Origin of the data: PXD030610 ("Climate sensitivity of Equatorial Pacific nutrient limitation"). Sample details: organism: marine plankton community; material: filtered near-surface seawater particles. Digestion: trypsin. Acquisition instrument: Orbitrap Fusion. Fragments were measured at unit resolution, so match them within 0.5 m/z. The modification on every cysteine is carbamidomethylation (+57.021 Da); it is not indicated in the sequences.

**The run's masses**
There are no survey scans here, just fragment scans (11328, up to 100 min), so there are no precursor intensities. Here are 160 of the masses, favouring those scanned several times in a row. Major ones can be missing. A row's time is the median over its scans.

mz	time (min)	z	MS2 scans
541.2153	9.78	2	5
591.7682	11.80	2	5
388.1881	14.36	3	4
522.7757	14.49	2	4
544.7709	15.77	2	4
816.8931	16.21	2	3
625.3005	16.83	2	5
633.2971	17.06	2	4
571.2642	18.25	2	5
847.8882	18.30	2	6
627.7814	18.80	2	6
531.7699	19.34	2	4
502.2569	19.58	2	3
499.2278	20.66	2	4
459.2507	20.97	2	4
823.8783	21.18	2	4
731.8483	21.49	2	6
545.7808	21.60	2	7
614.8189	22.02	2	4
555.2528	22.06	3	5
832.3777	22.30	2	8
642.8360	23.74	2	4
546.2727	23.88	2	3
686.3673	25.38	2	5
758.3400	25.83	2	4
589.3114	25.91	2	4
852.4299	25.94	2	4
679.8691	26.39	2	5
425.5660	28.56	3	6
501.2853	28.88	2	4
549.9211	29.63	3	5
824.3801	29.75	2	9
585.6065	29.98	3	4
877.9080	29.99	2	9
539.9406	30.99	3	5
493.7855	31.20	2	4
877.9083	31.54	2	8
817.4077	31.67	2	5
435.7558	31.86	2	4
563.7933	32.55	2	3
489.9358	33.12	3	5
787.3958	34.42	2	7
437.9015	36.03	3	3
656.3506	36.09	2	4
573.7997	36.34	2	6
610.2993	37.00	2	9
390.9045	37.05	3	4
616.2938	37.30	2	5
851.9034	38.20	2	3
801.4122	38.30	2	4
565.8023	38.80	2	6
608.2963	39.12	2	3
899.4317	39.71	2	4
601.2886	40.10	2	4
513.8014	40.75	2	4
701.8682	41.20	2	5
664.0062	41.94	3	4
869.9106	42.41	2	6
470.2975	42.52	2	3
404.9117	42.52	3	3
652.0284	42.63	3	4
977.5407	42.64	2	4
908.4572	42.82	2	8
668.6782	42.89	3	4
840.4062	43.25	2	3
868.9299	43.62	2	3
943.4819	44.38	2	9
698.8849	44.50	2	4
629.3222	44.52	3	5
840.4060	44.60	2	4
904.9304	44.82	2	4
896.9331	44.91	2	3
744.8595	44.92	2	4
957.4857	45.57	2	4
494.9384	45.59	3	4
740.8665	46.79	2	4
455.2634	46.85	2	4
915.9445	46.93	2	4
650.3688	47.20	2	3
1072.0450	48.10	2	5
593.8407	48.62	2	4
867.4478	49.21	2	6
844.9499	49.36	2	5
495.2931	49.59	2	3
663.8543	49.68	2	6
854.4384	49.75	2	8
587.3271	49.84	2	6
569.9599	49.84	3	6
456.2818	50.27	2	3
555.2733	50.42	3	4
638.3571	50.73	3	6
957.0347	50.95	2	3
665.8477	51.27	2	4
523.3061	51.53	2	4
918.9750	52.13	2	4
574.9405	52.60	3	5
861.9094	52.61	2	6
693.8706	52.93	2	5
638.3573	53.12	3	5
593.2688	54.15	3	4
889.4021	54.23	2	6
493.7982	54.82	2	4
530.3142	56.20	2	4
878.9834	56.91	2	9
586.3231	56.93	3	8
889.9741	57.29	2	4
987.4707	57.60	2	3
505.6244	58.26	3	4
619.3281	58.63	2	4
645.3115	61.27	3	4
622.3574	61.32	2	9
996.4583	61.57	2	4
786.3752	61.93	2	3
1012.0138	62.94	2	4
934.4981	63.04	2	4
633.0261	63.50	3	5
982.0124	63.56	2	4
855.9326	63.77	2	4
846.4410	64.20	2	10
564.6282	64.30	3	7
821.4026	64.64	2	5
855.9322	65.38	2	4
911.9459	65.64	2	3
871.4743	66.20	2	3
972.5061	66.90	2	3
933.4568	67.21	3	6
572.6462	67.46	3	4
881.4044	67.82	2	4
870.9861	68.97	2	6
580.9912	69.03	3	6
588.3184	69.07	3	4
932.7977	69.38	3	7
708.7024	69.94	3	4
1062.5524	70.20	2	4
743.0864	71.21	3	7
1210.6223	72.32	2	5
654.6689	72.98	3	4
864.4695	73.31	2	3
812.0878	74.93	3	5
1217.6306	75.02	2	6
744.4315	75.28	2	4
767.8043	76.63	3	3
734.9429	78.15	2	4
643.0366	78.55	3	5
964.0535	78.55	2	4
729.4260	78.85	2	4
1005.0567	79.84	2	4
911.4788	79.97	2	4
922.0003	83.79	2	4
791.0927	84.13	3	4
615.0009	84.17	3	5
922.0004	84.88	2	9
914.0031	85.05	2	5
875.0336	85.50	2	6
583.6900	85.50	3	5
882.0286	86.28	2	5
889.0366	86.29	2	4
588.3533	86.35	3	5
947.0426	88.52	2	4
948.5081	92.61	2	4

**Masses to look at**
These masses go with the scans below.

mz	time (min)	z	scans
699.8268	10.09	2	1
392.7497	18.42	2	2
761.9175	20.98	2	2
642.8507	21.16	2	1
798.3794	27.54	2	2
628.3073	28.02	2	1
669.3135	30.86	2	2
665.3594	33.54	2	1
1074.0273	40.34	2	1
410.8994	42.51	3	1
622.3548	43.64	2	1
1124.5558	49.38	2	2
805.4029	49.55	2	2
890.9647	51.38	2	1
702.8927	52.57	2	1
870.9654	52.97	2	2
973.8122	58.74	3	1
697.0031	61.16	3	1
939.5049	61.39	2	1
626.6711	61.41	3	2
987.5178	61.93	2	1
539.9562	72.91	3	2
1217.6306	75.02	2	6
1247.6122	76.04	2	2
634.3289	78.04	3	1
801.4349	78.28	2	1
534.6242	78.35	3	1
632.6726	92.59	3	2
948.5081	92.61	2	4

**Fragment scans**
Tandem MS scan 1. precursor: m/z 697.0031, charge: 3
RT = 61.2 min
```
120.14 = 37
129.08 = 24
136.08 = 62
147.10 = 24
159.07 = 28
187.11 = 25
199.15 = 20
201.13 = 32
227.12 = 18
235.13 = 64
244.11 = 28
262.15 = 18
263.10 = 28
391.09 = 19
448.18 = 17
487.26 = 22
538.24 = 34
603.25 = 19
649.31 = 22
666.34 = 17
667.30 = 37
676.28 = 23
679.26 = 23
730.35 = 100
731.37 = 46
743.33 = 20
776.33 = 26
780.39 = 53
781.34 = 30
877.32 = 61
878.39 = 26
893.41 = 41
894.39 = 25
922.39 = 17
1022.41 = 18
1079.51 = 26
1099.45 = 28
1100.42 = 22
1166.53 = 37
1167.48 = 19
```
Assigned peaks:
147.10  y1+ +K
262.15  y2+ +D
391.09  y3+ +E
538.24  y4+ +F
667.30  y5+ +E
780.39  y6+ +L
893.41  y7+ +L
1022.41  y8+ +E
1079.51  y9+ +G
1166.53  y10+ +S
263.10  b2+ +VY
676.28  b6+
922.39  b8+ +VM[Oxidation]
776.33  b14++
129.08  y1-H2O+
244.11  y2-H2O+
649.31  y5-H2O+
235.13  a2+
120.14  immonium F
136.08  immonium Y
781.34  y6+ isotope
894.39  y7+ isotope
1167.48  y10+ isotope
Leading candidate: VYGLDQVM[Oxidation]SGELLEFEDK picked at isotope +1
Conf.: 0.99

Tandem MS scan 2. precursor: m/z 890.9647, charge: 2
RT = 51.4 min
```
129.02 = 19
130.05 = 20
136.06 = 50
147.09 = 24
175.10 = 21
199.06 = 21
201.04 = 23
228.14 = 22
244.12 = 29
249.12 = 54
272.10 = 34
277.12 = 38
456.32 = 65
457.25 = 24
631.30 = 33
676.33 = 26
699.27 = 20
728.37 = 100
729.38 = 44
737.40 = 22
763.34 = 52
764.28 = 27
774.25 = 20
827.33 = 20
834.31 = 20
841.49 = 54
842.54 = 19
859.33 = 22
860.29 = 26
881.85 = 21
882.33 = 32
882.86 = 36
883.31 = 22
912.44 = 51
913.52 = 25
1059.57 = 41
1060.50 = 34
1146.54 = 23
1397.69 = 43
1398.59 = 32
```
Assigned peaks:
147.09  y1+ +K
456.32  y4+ +PLV
728.37  y7+ +GNT
841.49  y8+ +I
912.44  y9+ +A
1059.57  y10+ +F
1146.54  y11+ +S
631.30  y12++ +N
834.31  y15++ +YED
277.12  b2+ +IY
129.02  y1-H2O+
130.05  y1-NH3+
228.14  y2-H2O+
249.12  a2+
882.33  precursor-H2O++
882.86  precursor-NH3++
136.06  immonium Y
457.25  y4+ isotope
729.38  y7+ isotope
842.54  y8+ isotope
913.52  y9+ isotope
1060.50  y10+ isotope
Leading candidate: IYEDNSFAIGNTPLVK
Conf.: 0.99

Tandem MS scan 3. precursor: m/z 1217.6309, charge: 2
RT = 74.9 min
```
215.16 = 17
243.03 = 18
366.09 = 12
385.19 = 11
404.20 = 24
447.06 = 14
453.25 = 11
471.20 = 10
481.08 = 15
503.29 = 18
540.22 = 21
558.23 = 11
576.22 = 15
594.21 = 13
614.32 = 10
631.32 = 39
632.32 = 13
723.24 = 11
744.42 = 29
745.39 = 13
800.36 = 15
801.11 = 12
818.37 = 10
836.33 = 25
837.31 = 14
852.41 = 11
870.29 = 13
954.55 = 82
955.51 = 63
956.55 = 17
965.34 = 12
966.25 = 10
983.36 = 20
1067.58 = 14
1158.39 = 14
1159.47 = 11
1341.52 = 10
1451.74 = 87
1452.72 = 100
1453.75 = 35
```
Assigned peaks: none made
Leading candidate: unassigned

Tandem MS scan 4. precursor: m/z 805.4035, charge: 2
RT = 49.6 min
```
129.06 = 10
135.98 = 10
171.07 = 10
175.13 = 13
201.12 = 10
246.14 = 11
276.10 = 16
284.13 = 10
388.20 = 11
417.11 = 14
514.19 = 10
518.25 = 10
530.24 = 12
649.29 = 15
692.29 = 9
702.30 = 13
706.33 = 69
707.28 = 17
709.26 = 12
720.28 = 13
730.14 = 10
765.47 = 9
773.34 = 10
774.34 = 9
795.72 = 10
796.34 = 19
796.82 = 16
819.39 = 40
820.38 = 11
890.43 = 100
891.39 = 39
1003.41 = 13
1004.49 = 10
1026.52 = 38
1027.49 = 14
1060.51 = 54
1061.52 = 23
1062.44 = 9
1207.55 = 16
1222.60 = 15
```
Assigned peaks:
175.13  y1+ +R
276.10  y2+ +T
518.25  y4+ +IE
649.29  y5+ +M
706.33  y6+ +G
819.39  y7+ +L
890.43  y8+ +A
1003.41  y9+ +I
1060.51  y10+ +G
1207.55  y11+ +M[Oxidation]
720.28  b7+
388.20  y3-NH3+
284.13  b3-H2O+
702.30  b7-H2O+
773.34  b8-H2O+
692.29  a7+
796.34  precursor-H2O++
707.28  y6+ isotope
820.38  y7+ isotope
891.39  y8+ isotope
1004.49  y9+ isotope
1061.52  y10+ isotope
Leading candidate: ATETM[Oxidation]GIALGMIETR
Conf.: 0.99

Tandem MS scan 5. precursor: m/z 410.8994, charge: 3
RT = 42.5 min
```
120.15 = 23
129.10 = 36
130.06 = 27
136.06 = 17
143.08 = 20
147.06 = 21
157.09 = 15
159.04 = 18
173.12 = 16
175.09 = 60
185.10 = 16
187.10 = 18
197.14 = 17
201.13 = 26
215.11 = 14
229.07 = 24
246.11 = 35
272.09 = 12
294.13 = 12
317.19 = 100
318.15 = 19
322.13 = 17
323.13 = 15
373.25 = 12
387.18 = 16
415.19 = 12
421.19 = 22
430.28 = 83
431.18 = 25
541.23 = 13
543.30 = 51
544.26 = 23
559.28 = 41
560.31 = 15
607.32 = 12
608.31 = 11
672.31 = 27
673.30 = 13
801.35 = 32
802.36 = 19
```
Assigned peaks:
175.09  y1+ +R
246.11  y2+ +A
317.19  y3+ +A
159.04  y3++
430.28  y4+ +L
559.28  y5+ +E
373.25  b3+ +KPF
187.10  b3++
543.30  b5+ +GL
272.09  b5++
672.31  b6+ +E
157.09  y1-H2O+
229.07  y2-NH3+
541.23  y5-H2O+
801.35  b7+ or y7+
120.15  immonium F
431.18  y4+ isotope
544.26  b5+ isotope
560.31  y5+ isotope
673.30  b6+ isotope
Leading candidate: KPFGLEELAAR
Conf.: 0.99

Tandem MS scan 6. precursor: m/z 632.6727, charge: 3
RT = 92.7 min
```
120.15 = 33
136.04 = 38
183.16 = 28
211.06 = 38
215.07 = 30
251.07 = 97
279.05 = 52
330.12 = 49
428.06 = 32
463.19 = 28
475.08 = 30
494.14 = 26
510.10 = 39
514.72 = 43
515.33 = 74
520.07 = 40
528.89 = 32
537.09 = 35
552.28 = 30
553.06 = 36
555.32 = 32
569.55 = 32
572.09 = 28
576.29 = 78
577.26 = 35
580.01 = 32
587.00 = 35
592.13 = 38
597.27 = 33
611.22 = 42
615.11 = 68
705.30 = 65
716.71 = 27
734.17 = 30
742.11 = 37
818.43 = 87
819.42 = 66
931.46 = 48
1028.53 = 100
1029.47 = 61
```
Assigned peaks:
463.19  y5+
576.29  y6+ +L
705.30  y7+ +E
818.43  y8+ +I
931.46  y9+ +I
1028.53  y10+ +P
514.72  y10++
279.05  b2+ +DY
475.08  b4-H2O+
251.07  a2+
120.15  immonium F
136.04  immonium Y
577.26  y6+ isotope
1029.47  y10+ isotope
Leading candidate: DYLTDLFPIIELGTSAK
Conf.: 0.45
Lower-ranked matches: DYLTDLFPILELGTSAK 0.45
The sequence fits with Ile and with Leu.

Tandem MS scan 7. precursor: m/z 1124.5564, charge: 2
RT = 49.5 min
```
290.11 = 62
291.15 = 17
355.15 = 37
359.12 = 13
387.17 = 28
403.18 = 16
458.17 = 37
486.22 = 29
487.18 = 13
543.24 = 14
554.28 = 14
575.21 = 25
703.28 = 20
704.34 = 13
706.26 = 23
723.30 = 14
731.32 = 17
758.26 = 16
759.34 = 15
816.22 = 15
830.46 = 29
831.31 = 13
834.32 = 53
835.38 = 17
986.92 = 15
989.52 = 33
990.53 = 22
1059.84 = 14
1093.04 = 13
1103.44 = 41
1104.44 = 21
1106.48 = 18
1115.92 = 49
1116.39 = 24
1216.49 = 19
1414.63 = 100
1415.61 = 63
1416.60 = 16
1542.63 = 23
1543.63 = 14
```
Assigned peaks:
731.32  y6+
830.46  y7+ +V
1103.44  y10+ +GTD
1216.49  y11+ +L
1414.63  y13+ +PT
1542.63  y14+ +Q
387.17  b4+
486.22  b5+ +V
543.24  b6+ +G
706.26  b7+ +Y
834.32  b8+ +Q
816.22  b8-H2O+
359.12  a4+
458.17  a5+
1115.92  precursor-H2O++
831.31  y7+ isotope
835.38  b8+ isotope
1104.44  y10+ isotope
1415.61  y13+ isotope
1543.63  y14+ isotope
Leading candidate: MPSAVGYQPTLGTDVGELQER
Conf.: 0.90

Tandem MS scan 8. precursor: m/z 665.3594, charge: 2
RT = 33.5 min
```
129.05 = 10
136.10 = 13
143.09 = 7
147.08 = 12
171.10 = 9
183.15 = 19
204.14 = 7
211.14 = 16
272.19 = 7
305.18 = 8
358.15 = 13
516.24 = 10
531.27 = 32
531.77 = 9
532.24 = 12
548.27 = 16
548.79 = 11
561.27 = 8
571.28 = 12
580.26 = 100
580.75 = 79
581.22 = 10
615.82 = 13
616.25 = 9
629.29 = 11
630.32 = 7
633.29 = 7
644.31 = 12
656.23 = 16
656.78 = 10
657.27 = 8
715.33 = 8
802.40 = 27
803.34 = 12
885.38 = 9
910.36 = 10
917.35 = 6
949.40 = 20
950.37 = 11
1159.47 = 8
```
Assigned peaks: none made
Leading candidate: unknown

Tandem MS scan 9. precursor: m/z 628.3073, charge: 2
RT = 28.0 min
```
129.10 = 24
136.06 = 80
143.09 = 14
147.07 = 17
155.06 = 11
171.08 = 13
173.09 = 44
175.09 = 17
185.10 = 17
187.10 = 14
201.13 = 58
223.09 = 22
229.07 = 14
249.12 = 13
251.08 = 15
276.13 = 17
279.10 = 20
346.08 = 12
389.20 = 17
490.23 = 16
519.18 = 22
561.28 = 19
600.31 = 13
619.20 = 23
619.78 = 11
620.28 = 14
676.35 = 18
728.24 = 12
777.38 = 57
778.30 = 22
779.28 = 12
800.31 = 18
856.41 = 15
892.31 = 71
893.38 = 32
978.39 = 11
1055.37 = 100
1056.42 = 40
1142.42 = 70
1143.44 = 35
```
Assigned peaks:
147.07  y1+ +K
276.13  y2+ +E
389.20  y3+ +I
490.23  y4+ +T
561.28  y5+ +A
676.35  y6+ +D
777.38  y7+ +T
892.31  y8+ +D
1055.37  y9+ +Y
1142.42  y10+ +S
201.13  b2+ +LS
129.10  y1-H2O+
519.18  y9-H2O++
346.08  b3-H2O+
173.09  a2+
619.20  precursor-H2O++
136.06  immonium Y
778.30  y7+ isotope
893.38  y8+ isotope
1056.42  y9+ isotope
1143.44  y10+ isotope
Leading candidate: LSYDTDATIEK
Conf.: 0.99

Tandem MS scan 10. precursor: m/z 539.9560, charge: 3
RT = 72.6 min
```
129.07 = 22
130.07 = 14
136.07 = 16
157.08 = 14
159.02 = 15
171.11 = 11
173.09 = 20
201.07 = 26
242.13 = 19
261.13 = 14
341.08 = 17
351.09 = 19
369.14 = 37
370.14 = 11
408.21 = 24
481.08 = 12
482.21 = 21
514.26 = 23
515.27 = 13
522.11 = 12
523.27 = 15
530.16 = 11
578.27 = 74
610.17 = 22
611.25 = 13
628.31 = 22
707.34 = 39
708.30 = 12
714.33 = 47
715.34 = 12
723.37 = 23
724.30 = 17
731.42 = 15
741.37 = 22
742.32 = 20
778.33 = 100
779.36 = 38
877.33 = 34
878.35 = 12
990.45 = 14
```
Assigned peaks:
261.13  y2+ +NK
408.21  y3+ +M[Oxidation]
578.27  y5+ +GL
707.34  y6+ +E
778.33  y7+ +A
877.33  y8+ +V
990.45  y9+ +L
201.07  b2+ +EA
628.31  b6+
741.37  b7+ +L
129.07  y1-H2O+
369.14  b4-H2O+
482.21  b5-H2O+
723.37  b7-H2O+
173.09  a2+
370.14  b4-H2O+ isotope
708.30  y6+ isotope
779.36  y7+ isotope
878.35  y8+ isotope
Leading candidate: EASVLQLVAEGLM[Oxidation]NK
Conf.: 0.99

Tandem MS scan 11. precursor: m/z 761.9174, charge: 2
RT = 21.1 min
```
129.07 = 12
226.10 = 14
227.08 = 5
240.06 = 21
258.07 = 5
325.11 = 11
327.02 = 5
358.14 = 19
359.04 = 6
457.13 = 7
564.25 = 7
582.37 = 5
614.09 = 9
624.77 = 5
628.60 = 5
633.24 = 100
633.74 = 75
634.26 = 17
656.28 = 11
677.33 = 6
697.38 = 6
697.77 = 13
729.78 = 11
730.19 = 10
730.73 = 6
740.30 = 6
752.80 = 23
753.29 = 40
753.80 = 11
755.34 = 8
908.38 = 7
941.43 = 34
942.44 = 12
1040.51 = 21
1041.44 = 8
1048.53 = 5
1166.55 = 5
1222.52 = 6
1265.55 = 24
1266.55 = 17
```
Assigned peaks:
358.14  y4+
457.13  y5+ +V
656.28  y7+ +AQ
755.34  y8+ +V
941.43  y10+ +GE
1040.51  y11+ +V
1265.55  y13+ +PQ
633.24  y13++
697.77  y14++ +K
258.07  b2+ +EK
582.37  b5+ +PQV
1222.52  b12+
129.07  y1-H2O+
240.06  b2-H2O+
564.25  b5-H2O+
1048.53  b10-H2O+
327.02  a3+
740.30  a7+
753.29  precursor-H2O++
359.04  y4+ isotope
942.44  y10+ isotope
1041.44  y11+ isotope
1266.55  y13+ isotope
Leading candidate: EKPQVGEVAQVGPGK
Conf.: 0.99

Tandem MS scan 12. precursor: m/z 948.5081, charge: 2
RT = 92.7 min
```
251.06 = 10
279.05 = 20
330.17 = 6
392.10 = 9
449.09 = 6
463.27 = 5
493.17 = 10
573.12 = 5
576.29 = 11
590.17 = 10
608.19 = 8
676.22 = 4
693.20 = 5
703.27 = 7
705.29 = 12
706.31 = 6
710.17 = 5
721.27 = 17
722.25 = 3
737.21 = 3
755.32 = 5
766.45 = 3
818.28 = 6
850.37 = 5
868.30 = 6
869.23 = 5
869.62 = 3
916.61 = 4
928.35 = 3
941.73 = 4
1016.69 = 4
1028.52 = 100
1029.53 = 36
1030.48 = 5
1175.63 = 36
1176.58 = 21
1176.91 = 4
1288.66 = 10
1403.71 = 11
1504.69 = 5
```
Assigned peaks:
463.27  y5+
576.29  y6+ +L
705.29  y7+ +E
818.28  y8+ +I
1028.52  y10+ +PI
1175.63  y11+ +F
1288.66  y12+ +L
1403.71  y13+ +D
1504.69  y14+ +T
279.05  b2+ +DY
392.10  b3+ +L
493.17  b4+ +T
608.19  b5+ +D
721.27  b6+ +L
868.30  b7+ +F
590.17  b5-H2O+
703.27  b6-H2O+
850.37  b7-H2O+
251.06  a2+
693.20  a6+
706.31  y7+ isotope
722.25  b6+ isotope
1029.53  y10+ isotope
1176.58  y11+ isotope
Leading candidate: DYLTDLFPIIELGTSAK
Conf.: 0.50
Lower-ranked matches: DYLTDLFPILELGTSAK 0.50
The sequence fits with Ile and with Leu.

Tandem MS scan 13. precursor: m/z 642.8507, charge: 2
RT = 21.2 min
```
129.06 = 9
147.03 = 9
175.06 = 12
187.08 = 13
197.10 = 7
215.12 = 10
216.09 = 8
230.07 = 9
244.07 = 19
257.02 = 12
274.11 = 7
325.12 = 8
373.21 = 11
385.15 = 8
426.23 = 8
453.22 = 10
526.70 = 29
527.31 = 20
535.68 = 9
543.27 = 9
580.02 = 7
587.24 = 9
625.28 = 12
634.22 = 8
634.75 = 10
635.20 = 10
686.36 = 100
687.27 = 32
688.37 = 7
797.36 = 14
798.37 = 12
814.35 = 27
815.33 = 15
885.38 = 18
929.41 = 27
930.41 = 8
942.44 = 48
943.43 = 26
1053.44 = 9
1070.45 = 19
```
Assigned peaks:
175.06  y1+ +R
274.11  y2+ +V
373.21  y3+ +V
686.36  y6+ +PTD
814.35  y7+ +Q
885.38  y8+ +A
942.44  y9+ +G
1070.45  y10+ +Q
535.68  y10++
215.12  b2+ +LT
797.36  b8+
257.02  y2-NH3+
1053.44  y10-NH3+
526.70  y10-H2O++
197.10  b2-H2O+
325.12  b3-H2O+
453.22  b5-H2O+
187.08  a2+
634.75  precursor-NH3++
687.27  y6+ isotope
815.33  y7+ isotope
943.43  y9+ isotope
Leading candidate: LTQGAQPTDVVR
Conf.: 0.99

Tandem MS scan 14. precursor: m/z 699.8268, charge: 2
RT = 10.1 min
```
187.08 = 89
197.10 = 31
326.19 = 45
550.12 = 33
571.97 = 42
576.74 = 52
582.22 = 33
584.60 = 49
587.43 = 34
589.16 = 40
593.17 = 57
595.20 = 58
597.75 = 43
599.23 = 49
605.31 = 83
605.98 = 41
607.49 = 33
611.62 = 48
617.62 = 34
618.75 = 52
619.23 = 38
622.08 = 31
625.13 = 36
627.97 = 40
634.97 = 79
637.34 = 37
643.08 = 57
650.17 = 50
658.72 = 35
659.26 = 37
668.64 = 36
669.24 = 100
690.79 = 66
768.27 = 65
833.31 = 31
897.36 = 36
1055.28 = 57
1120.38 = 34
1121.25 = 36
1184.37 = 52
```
Assigned peaks: none made
Leading candidate: unidentified

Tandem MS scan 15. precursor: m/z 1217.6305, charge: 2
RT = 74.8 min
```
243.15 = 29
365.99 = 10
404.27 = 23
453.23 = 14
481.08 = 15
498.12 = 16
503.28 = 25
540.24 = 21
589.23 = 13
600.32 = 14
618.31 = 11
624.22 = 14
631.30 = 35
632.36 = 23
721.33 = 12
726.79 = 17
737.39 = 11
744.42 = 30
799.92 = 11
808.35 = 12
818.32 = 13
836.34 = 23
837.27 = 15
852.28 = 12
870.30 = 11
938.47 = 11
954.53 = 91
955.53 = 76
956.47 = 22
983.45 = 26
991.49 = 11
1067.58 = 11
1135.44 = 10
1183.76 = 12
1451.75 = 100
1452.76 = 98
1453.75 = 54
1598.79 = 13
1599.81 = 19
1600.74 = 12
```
Assigned peaks: none made
Leading candidate: no reliable match

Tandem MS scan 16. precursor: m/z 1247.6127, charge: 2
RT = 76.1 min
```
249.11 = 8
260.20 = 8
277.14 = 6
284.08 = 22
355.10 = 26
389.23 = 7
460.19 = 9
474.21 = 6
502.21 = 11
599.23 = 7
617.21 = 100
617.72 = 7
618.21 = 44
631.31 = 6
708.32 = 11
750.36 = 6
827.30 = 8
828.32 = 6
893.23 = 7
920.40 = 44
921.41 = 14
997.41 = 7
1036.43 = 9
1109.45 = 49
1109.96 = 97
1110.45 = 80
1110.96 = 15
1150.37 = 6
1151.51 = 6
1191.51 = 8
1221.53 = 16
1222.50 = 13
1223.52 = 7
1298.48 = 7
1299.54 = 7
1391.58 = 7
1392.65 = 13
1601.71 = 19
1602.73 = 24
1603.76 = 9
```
Assigned peaks:
260.20  y2+ +LK
389.23  y3+ +E
460.19  y4+ +A
708.32  y6+ +TF
920.40  y8+ +PD
1150.37  y10+ +DD
1221.53  y11+ +A
1391.58  y13+ +GL
1601.71  y15+ +PL
1109.96  y21++
1191.51  y22++ +Y
277.14  b2+ +LY
631.31  b6+
893.23  b8+ +FD
249.11  a2+
750.36  a7+
921.41  y8+ isotope
1151.51  y10+ isotope
1222.50  y11+ isotope
Leading candidate: LYPGEAFDPLGLADDPDTFAELK
Conf.: 0.99

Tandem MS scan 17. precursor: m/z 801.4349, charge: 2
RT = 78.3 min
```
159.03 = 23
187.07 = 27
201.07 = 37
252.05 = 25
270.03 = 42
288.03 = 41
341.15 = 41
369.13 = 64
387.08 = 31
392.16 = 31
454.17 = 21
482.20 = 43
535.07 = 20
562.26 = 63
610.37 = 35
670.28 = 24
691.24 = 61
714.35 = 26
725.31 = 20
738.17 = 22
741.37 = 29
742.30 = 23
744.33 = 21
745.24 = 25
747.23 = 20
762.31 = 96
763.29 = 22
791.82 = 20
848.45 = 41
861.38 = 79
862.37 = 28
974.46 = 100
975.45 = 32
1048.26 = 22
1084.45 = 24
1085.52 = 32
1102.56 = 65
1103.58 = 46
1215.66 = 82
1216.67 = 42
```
Against scan 10, the neutral mass is about 15.99 Da lighter. Recurring here: that scan's b2+ and b7+. Shifted by that mass: that scan's y3+ to 392.16, y5+ to 562.26, y6+ to 691.24, y7+ to 762.31, y8+ to 861.38.
Assigned peaks:
392.16  y3+ +MNK
562.26  y5+ +GL
691.24  y6+ +E
762.31  y7+ +A
861.38  y8+ +V
974.46  y9+ +L
1102.56  y10+ +Q
1215.66  y11+ +L
201.07  b2+ +EA
288.03  b3+ +S
387.08  b4+ +V
741.37  b7+ +LQL
744.33  y7-H2O+
745.24  y7-NH3+
1084.45  y10-H2O+
270.03  b3-H2O+
369.13  b4-H2O+
482.20  b5-H2O+
610.37  b6-H2O+
763.29  y7+ isotope
862.37  y8+ isotope
975.45  y9+ isotope
1103.58  y10+ isotope
1216.67  y11+ isotope
Leading candidate: EASVLQLVAEGLMNK
Conf.: 0.99

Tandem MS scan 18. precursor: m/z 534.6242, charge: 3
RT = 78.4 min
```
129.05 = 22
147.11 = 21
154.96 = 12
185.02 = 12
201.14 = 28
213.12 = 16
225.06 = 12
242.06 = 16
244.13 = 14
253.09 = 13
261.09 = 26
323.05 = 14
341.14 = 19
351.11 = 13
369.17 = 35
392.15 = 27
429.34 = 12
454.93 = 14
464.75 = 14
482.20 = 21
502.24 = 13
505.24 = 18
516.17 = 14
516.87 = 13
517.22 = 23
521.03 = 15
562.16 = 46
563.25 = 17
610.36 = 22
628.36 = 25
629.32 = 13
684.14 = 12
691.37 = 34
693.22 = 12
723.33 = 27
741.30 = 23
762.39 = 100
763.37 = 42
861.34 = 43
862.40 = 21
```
Same neutral mass as scan 17, at another charge and at about the same time. Shared peaks include that scan's b2+, b7+, y3+, y5+, y6+, y7+ and y8+.
Assigned peaks:
147.11  y1+ +K
261.09  y2+ +N
392.15  y3+ +M
505.24  y4+ +L
253.09  y4++
562.16  y5+ +G
691.37  y6+ +E
762.39  y7+ +A
861.34  y8+ +V
201.14  b2+ +EA
628.36  b6+
741.30  b7+ +L
521.03  b10++ +VAE
129.05  y1-H2O+
244.13  y2-NH3+
369.17  b4-H2O+
482.20  b5-H2O+
610.36  b6-H2O+
723.33  b7-H2O+
563.25  y5+ isotope
629.32  b6+ isotope
763.37  y7+ isotope
862.40  y8+ isotope
Leading candidate: EASVLQLVAEGLMNK
Conf.: 0.99

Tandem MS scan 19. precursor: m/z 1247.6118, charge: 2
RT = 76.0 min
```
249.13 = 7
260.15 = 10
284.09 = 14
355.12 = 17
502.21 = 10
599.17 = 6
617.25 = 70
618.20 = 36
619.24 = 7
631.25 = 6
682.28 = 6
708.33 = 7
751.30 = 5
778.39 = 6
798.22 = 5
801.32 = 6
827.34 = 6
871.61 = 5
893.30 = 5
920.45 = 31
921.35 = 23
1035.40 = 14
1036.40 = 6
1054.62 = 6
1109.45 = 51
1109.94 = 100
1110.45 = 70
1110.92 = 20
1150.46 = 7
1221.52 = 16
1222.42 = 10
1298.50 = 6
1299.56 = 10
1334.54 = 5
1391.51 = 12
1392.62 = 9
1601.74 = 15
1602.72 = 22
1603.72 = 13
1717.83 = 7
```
The same precursor as scan 16 and at about the same time. The peaks in common include scan 16's y2+, y6+, y8+, y10+, y11+, y13+, y15+ and y21++.
Assigned peaks:
260.15  y2+ +LK
708.33  y6+
920.45  y8+ +PD
1035.40  y9+ +D
1150.46  y10+ +D
1221.52  y11+ +A
1334.54  y12+ +L
1391.51  y13+ +G
1601.74  y15+ +PL
801.32  y15++
1109.94  y21++
631.25  b6+
778.39  b7+ +F
893.30  b8+ +D
249.13  a2+
921.35  y8+ isotope
1036.40  y9+ isotope
1222.42  y11+ isotope
1392.62  y13+ isotope
Leading candidate: LYPGEAFDPLGLADDPDTFAELK
Conf.: 0.99

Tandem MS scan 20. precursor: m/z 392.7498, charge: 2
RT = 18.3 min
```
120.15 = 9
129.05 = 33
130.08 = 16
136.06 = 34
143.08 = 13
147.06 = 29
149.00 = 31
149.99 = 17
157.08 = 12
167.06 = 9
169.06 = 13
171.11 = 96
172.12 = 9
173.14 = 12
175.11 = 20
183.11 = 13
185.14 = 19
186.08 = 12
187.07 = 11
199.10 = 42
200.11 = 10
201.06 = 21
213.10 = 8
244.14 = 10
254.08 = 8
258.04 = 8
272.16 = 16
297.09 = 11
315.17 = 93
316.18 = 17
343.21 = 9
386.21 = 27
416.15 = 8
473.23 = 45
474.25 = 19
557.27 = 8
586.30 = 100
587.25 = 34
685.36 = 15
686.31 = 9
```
Assigned peaks:
147.06  y1+ +K
244.14  y2+ +P
315.17  y3+ +A
416.15  y4+ +T
586.30  y6+ +VA
685.36  y7+ +V
343.21  y7++
199.10  b2+ +VV
129.05  y1-H2O+
297.09  y3-H2O+
171.11  a2+
587.25  y6+ isotope
Leading candidate: VVVATAPK
Conf.: 0.90

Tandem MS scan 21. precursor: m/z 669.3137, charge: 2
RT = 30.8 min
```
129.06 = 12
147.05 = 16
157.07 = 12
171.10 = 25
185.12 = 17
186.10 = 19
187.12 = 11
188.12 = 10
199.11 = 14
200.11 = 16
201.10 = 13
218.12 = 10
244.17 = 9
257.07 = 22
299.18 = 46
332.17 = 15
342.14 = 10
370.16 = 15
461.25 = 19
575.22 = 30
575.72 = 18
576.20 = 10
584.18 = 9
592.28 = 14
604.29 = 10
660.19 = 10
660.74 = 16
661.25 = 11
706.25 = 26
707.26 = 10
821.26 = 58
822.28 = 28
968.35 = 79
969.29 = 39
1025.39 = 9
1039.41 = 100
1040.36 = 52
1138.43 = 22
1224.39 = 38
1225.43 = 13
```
Assigned peaks:
147.05  y1+ +K
218.12  y2+ +A
332.17  y3+ +N
461.25  y4+ +E
592.28  y5+ +M
706.25  y6+ +N
821.26  y7+ +D
968.35  y8+ +F
1039.41  y9+ +A
584.18  y10++ +Q
1224.39  y11+ +G
171.10  b2+ +IG
299.18  b3+ +Q
370.16  b4+ +A
129.06  y1-H2O+
200.11  y2-H2O+
342.14  a4+
575.22  y5-NH3+ or y10-H2O++
660.19  precursor-H2O++
661.25  precursor-NH3++
707.26  y6+ isotope
822.28  y7+ isotope
969.29  y8+ isotope
1040.36  y9+ isotope
1225.43  y11+ isotope
Leading candidate: IGQAFDNMENAK
Conf.: 0.99

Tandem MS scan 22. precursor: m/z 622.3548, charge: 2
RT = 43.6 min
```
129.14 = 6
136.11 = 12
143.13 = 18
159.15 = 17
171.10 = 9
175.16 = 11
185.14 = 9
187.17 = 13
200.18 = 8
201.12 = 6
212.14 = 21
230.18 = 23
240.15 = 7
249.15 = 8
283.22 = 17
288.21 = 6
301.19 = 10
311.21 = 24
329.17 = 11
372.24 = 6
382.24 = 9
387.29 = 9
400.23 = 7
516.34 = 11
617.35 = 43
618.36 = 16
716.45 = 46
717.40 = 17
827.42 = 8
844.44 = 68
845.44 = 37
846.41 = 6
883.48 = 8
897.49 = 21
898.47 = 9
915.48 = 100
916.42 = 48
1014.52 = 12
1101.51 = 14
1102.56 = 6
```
Assigned peaks:
175.16  y1+ +R
288.21  y2+ +L
387.29  y3+ +V
516.34  y4+ +E
617.35  y5+ +T
716.45  y6+ +V
844.44  y7+ +Q
915.48  y8+ +A
1014.52  y9+ +V
1101.51  y10+ +S
143.13  b2+ +AA
230.18  b3+ +S
329.17  b4+ +V
400.23  b5+ +A
827.42  y7-NH3+
897.49  y8-H2O+
212.14  b3-H2O+
311.21  b4-H2O+
382.24  b5-H2O+
301.19  a4+
372.24  a5+
618.36  y5+ isotope
717.40  y6+ isotope
845.44  y7+ isotope
916.42  y8+ isotope
1102.56  y10+ isotope
Leading candidate: AASVAQVTEVLR
Conf.: 0.99

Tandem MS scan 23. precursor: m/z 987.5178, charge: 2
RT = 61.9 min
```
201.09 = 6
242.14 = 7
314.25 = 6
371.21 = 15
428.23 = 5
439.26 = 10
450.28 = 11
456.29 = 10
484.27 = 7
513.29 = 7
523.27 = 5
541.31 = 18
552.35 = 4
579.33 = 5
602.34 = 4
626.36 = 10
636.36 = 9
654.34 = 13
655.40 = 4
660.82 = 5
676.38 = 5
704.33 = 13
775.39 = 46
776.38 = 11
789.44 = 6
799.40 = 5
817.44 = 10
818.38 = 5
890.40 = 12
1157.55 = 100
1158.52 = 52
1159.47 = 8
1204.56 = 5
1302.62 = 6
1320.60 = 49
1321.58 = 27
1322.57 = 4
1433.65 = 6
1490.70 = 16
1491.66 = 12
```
Assigned peaks: none made
Leading candidate: unassigned

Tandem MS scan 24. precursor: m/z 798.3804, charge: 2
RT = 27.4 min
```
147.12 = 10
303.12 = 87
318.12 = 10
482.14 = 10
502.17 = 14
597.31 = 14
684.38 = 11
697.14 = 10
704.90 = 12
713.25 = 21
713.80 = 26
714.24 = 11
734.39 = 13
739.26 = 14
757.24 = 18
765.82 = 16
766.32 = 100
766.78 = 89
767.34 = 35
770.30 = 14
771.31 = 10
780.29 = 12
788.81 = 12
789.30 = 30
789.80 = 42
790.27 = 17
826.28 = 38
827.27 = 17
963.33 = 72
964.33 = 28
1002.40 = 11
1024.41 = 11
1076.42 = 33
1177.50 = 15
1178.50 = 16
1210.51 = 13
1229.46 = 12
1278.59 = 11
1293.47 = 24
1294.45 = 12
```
Assigned peaks:
303.12  y2+ +QR
739.26  y6+
826.28  y7+ +S
963.33  y8+ +H
482.14  y8++
1076.42  y9+ +I
1177.50  y10+ +T
1278.59  y11+ +T
713.25  y12++ +M[Oxidation]
318.12  b3+ +GLM[Oxidation]
770.30  b7+
1178.50  b11+
1293.47  b12+ +D
502.17  b5-H2O+
1002.40  b9-H2O+
789.30  precursor-H2O++
827.27  y7+ isotope
964.33  y8+ isotope
1294.45  b12+ isotope
Leading candidate: GLM[Oxidation]TTIHSYTGDQR
Conf.: 0.99

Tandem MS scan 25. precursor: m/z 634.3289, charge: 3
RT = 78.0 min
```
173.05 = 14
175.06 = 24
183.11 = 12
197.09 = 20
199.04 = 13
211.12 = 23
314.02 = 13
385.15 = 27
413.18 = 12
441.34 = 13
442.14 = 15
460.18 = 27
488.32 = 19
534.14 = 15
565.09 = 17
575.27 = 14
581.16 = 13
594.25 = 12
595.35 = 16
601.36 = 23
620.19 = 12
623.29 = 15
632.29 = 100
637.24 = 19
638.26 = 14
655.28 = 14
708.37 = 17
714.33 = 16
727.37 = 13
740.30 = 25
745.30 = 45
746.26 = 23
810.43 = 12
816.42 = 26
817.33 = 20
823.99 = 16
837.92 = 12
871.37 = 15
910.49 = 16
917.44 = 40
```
Assigned peaks:
175.06  y1+ +R
460.18  y4+ +VAD
575.27  y5+ +D
632.29  y6+ +G
745.30  y7+ +L
816.42  y8+ +A
917.44  y9+ +T
581.16  y11++ +ML
740.30  b7+
871.37  b8+ +M
199.04  b2-H2O+
314.02  b3-H2O+
413.18  b4-H2O+
623.29  b6-H2O+
746.26  y7+ isotope
Leading candidate: ESDVPIVMLTALGDVADR
Conf.: 0.99

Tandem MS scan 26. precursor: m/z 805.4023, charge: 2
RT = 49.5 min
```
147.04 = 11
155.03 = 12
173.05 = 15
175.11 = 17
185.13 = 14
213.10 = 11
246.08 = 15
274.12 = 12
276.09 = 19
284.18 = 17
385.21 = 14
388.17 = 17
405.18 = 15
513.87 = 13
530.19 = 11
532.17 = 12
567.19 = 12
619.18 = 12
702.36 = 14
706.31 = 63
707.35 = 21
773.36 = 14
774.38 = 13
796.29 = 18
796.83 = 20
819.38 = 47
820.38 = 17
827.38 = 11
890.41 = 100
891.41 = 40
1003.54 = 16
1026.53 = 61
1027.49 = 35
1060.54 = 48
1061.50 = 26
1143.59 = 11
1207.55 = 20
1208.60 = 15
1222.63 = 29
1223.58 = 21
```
The same precursor as scan 4 and at about the same time. Shared peaks include that scan's y1+, y2+, y6+, y7+, y8+, y9+, y10+ and y11+.
Assigned peaks:
175.11  y1+ +R
276.09  y2+ +T
405.18  y3+ +E
706.31  y6+ +GMI
819.38  y7+ +L
890.41  y8+ +A
1003.54  y9+ +I
1060.54  y10+ +G
1207.55  y11+ +M[Oxidation]
173.05  b2+ +AT
388.17  y3-NH3+
155.03  b2-H2O+
284.18  b3-H2O+
385.21  b4-H2O+
532.17  b5-H2O+
702.36  b7-H2O+
773.36  b8-H2O+
274.12  a3+
796.29  precursor-H2O++
707.35  y6+ isotope
820.38  y7+ isotope
891.41  y8+ isotope
1061.50  y10+ isotope
1208.60  y11+ isotope
Leading candidate: ATETM[Oxidation]GIALGMIETR
Conf.: 0.99

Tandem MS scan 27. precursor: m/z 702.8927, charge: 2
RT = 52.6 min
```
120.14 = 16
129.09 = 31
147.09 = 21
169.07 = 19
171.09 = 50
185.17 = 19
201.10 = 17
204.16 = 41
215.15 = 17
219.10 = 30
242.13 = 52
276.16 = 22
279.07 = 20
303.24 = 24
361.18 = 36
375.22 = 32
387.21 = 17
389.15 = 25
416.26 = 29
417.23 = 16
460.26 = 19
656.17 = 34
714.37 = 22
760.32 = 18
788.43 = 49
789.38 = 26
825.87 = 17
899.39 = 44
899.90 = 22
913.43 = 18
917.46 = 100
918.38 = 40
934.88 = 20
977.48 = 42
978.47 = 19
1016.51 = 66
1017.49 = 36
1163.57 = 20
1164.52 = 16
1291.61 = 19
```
Assigned peaks:
147.09  y1+ +K
204.16  y2+ +G
303.24  y3+ +V
416.26  y4+ +L
788.43  y8+
917.46  y9+ +E
1016.51  y10+ +V
1163.57  y11+ +F
1291.61  y13+ +GA
171.09  b2+ +IG
242.13  b3+ +A
389.15  b4+ +F
129.09  y1-H2O+
361.18  a4+
460.26  a5+
120.14  immonium F
789.38  y8+ isotope
918.38  y9+ isotope
1017.49  y10+ isotope
1164.52  y11+ isotope
Leading candidate: IGAFVESGDILVGK
Conf.: 0.99

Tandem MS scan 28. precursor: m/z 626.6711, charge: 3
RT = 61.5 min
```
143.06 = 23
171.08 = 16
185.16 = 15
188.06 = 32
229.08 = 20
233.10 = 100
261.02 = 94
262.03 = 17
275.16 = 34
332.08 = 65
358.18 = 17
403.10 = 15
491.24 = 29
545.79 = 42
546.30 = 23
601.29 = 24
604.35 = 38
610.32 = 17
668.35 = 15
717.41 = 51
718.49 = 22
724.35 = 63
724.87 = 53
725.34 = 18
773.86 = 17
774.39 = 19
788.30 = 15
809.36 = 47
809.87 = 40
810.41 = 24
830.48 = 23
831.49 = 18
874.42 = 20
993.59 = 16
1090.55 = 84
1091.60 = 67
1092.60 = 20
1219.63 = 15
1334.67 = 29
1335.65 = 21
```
Assigned peaks:
275.16  y2+ +KK
491.24  y4+ +TD
604.35  y5+ +L
717.41  y6+ +L
830.48  y7+ +I
993.59  y8+ +Y
1090.55  y9+ +P
545.79  y9++
1219.63  y10+ +E
610.32  y10++
1334.67  y11+ +D
668.35  y11++
724.35  y12++ +L
774.39  y13++ +V
809.36  y14++ +A
874.42  y15++ +E
261.02  b2+ +ME
332.08  b3+ +A
788.30  b7+
601.29  y10-H2O++
233.10  a2+
403.10  a4+
718.49  y6+ isotope
1091.60  y9+ isotope
1335.65  y11+ isotope
Leading candidate: MEAVLDEPYILLTDKK
Conf.: 0.99

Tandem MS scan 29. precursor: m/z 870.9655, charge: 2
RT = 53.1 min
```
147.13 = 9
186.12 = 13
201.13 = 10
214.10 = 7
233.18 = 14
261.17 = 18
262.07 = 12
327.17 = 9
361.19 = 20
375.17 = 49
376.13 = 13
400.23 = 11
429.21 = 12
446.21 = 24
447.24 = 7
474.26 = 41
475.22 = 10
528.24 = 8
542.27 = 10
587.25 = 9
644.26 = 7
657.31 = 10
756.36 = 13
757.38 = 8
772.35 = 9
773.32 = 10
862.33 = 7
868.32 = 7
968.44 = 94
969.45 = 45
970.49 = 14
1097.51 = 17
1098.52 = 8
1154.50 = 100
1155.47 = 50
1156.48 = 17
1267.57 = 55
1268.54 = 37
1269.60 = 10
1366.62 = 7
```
Assigned peaks:
147.13  y1+ +K
400.23  y4+ +GPV
528.24  y5+ +Q
657.31  y6+ +E
772.35  y7+ +D
968.44  y9+ +PV
1097.51  y10+ +E
1154.50  y11+ +G
1267.57  y12+ +L
1366.62  y13+ +V
261.17  b2+ +IF
375.17  b3+ +N
474.26  b4+ +V
587.25  b5+ +L
644.26  b6+ +G
773.32  b7+ +E
756.36  b7-NH3+
233.18  a2+
446.21  a4+
376.13  b3+ isotope
475.22  b4+ isotope
757.38  b7-NH3+ isotope
1098.52  y10+ isotope
1155.47  y11+ isotope
1268.54  y12+ isotope
Leading candidate: IFNVLGEPVDEQGPVK
Conf.: 0.99

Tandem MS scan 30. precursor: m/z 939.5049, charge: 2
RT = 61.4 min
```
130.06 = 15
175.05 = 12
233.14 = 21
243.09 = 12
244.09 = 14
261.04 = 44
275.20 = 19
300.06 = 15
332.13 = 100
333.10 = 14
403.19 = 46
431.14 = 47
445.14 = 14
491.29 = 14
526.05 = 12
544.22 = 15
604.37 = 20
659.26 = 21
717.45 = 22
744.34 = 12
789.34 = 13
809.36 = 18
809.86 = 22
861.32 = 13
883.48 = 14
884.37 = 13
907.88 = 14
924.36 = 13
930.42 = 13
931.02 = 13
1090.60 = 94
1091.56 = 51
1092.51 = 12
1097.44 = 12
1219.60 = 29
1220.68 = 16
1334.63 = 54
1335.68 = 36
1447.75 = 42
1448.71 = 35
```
The same neutral mass as scan 28, in a different charge state and at about the same time. Shared peaks include scan 28's y2+, y4+, y5+, y6+, y9+, y10+, y11+ and y14++.
Assigned peaks:
275.20  y2+ +KK
491.29  y4+ +TD
604.37  y5+ +L
717.45  y6+ +L
1090.60  y9+ +PYI
1219.60  y10+ +E
1334.63  y11+ +D
1447.75  y12+ +L
809.36  y14++ +AV
261.04  b2+ +ME
332.13  b3+ +A
431.14  b4+ +V
544.22  b5+ +L
659.26  b6+ +D
130.06  y1-NH3+
243.09  b2-H2O+
233.14  a2+
403.19  a4+
930.42  precursor-H2O++
1091.56  y9+ isotope
1220.68  y10+ isotope
1335.68  y11+ isotope
1448.71  y12+ isotope
Leading candidate: MEAVLDEPYILLTDKK
Conf.: 0.99

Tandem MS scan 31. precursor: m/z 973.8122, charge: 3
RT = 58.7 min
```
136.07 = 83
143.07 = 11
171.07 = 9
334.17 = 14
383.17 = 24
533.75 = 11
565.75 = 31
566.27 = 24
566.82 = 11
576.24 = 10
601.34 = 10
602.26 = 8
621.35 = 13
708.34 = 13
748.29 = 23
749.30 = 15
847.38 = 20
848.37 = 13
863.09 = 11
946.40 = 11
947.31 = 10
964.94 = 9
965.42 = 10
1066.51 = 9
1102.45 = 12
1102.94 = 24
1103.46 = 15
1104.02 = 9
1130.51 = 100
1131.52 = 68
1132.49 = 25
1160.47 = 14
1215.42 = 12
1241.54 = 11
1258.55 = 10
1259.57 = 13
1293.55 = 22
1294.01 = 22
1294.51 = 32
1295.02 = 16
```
Assigned peaks:
576.24  y4+
748.29  y6+ +GD
847.38  y7+ +V
946.40  y8+ +V
1130.51  y10+ +PS
565.75  y10++
1258.55  y11+ +Q
1102.94  y20++
1160.47  y21++ +D
1293.55  y24++ +PAV
863.09  y24+++
171.07  b2+ +GI
334.17  b3+ +Y
601.34  b6+ +PAV
1241.54  y11-NH3+
143.07  a2+
136.07  immonium Y
848.37  y7+ isotope
1131.52  y10+ isotope
Leading candidate: GIYPAVDPLDSTSTMLQPSVVGDEHYK
Conf.: 0.90

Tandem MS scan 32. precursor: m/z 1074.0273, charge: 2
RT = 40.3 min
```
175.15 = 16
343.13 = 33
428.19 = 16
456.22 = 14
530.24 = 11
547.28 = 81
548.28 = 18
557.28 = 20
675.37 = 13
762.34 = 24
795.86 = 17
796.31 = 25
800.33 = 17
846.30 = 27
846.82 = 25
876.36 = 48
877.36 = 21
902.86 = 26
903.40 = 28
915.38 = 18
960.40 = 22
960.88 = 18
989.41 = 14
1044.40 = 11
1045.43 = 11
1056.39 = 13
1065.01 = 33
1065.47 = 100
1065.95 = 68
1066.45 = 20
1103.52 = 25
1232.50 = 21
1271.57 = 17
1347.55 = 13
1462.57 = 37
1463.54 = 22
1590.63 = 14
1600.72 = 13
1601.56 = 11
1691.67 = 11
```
Assigned peaks:
175.15  y1+ +R
547.28  y4+ +PFQ
675.37  y5+ +Q
762.34  y6+ +S
876.36  y7+ +N
989.41  y8+ +I
1103.52  y9+ +N
1232.50  y10+ +E
1347.55  y11+ +D
1462.57  y12+ +D
1590.63  y13+ +K
796.31  y13++
1691.67  y14+ +T
846.30  y14++
903.40  y15++ +L
960.40  y16++ +D
1045.43  y18++ +GL
343.13  b4+
456.22  b5+ +L
557.28  b6+ +T
800.33  b8+ +KD
915.38  b9+ +D
1044.40  b10+ +E
1271.57  b12+ +NI
1600.72  b15+ +NSQ
530.24  y4-NH3+
428.19  a5+
1065.01  precursor-H2O++
1065.95  precursor-NH3++
548.28  y4+ isotope
877.36  y7+ isotope
1463.54  y12+ isotope
1601.56  b15+ isotope
Leading candidate: GGLDLTKDDENINSQPFQR
Conf.: 0.99

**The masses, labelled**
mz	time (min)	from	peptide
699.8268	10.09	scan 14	unknown
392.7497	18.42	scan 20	VVVATAPK
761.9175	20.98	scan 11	EKPQVGEVAQVGPGK
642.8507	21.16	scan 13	LTQGAQPTDVVR
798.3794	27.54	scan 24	GLM[Oxidation]TTIHSYTGDQR
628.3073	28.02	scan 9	LSYDTDATIEK
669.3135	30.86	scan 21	IGQAFDNMENAK
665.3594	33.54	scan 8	unknown
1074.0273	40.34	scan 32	GGLDLTKDDENINSQPFQR
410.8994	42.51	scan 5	KPFGLEELAAR
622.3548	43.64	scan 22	AASVAQVTEVLR
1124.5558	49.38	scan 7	MPSAVGYQPTLGTDVGELQER
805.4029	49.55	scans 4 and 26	ATETM[Oxidation]GIALGMIETR
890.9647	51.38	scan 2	IYEDNSFAIGNTPLVK
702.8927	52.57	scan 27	IGAFVESGDILVGK
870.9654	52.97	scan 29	IFNVLGEPVDEQGPVK
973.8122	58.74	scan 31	GIYPAVDPLDSTSTMLQPSVVGDEHYK
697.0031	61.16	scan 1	VYGLDQVM[Oxidation]SGELLEFEDK picked at isotope +1
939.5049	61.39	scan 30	MEAVLDEPYILLTDKK
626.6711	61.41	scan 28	MEAVLDEPYILLTDKK
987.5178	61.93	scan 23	unknown
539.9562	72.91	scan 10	EASVLQLVAEGLM[Oxidation]NK
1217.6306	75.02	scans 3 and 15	unknown
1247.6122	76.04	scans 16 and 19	LYPGEAFDPLGLADDPDTFAELK
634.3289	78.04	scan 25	ESDVPIVMLTALGDVADR
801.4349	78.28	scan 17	EASVLQLVAEGLMNK
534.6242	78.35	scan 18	EASVLQLVAEGLMNK
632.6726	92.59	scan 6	DYLTDLFPIIELGTSAK (I or L uncertain)
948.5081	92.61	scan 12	DYLTDLFPIIELGTSAK (I or L uncertain)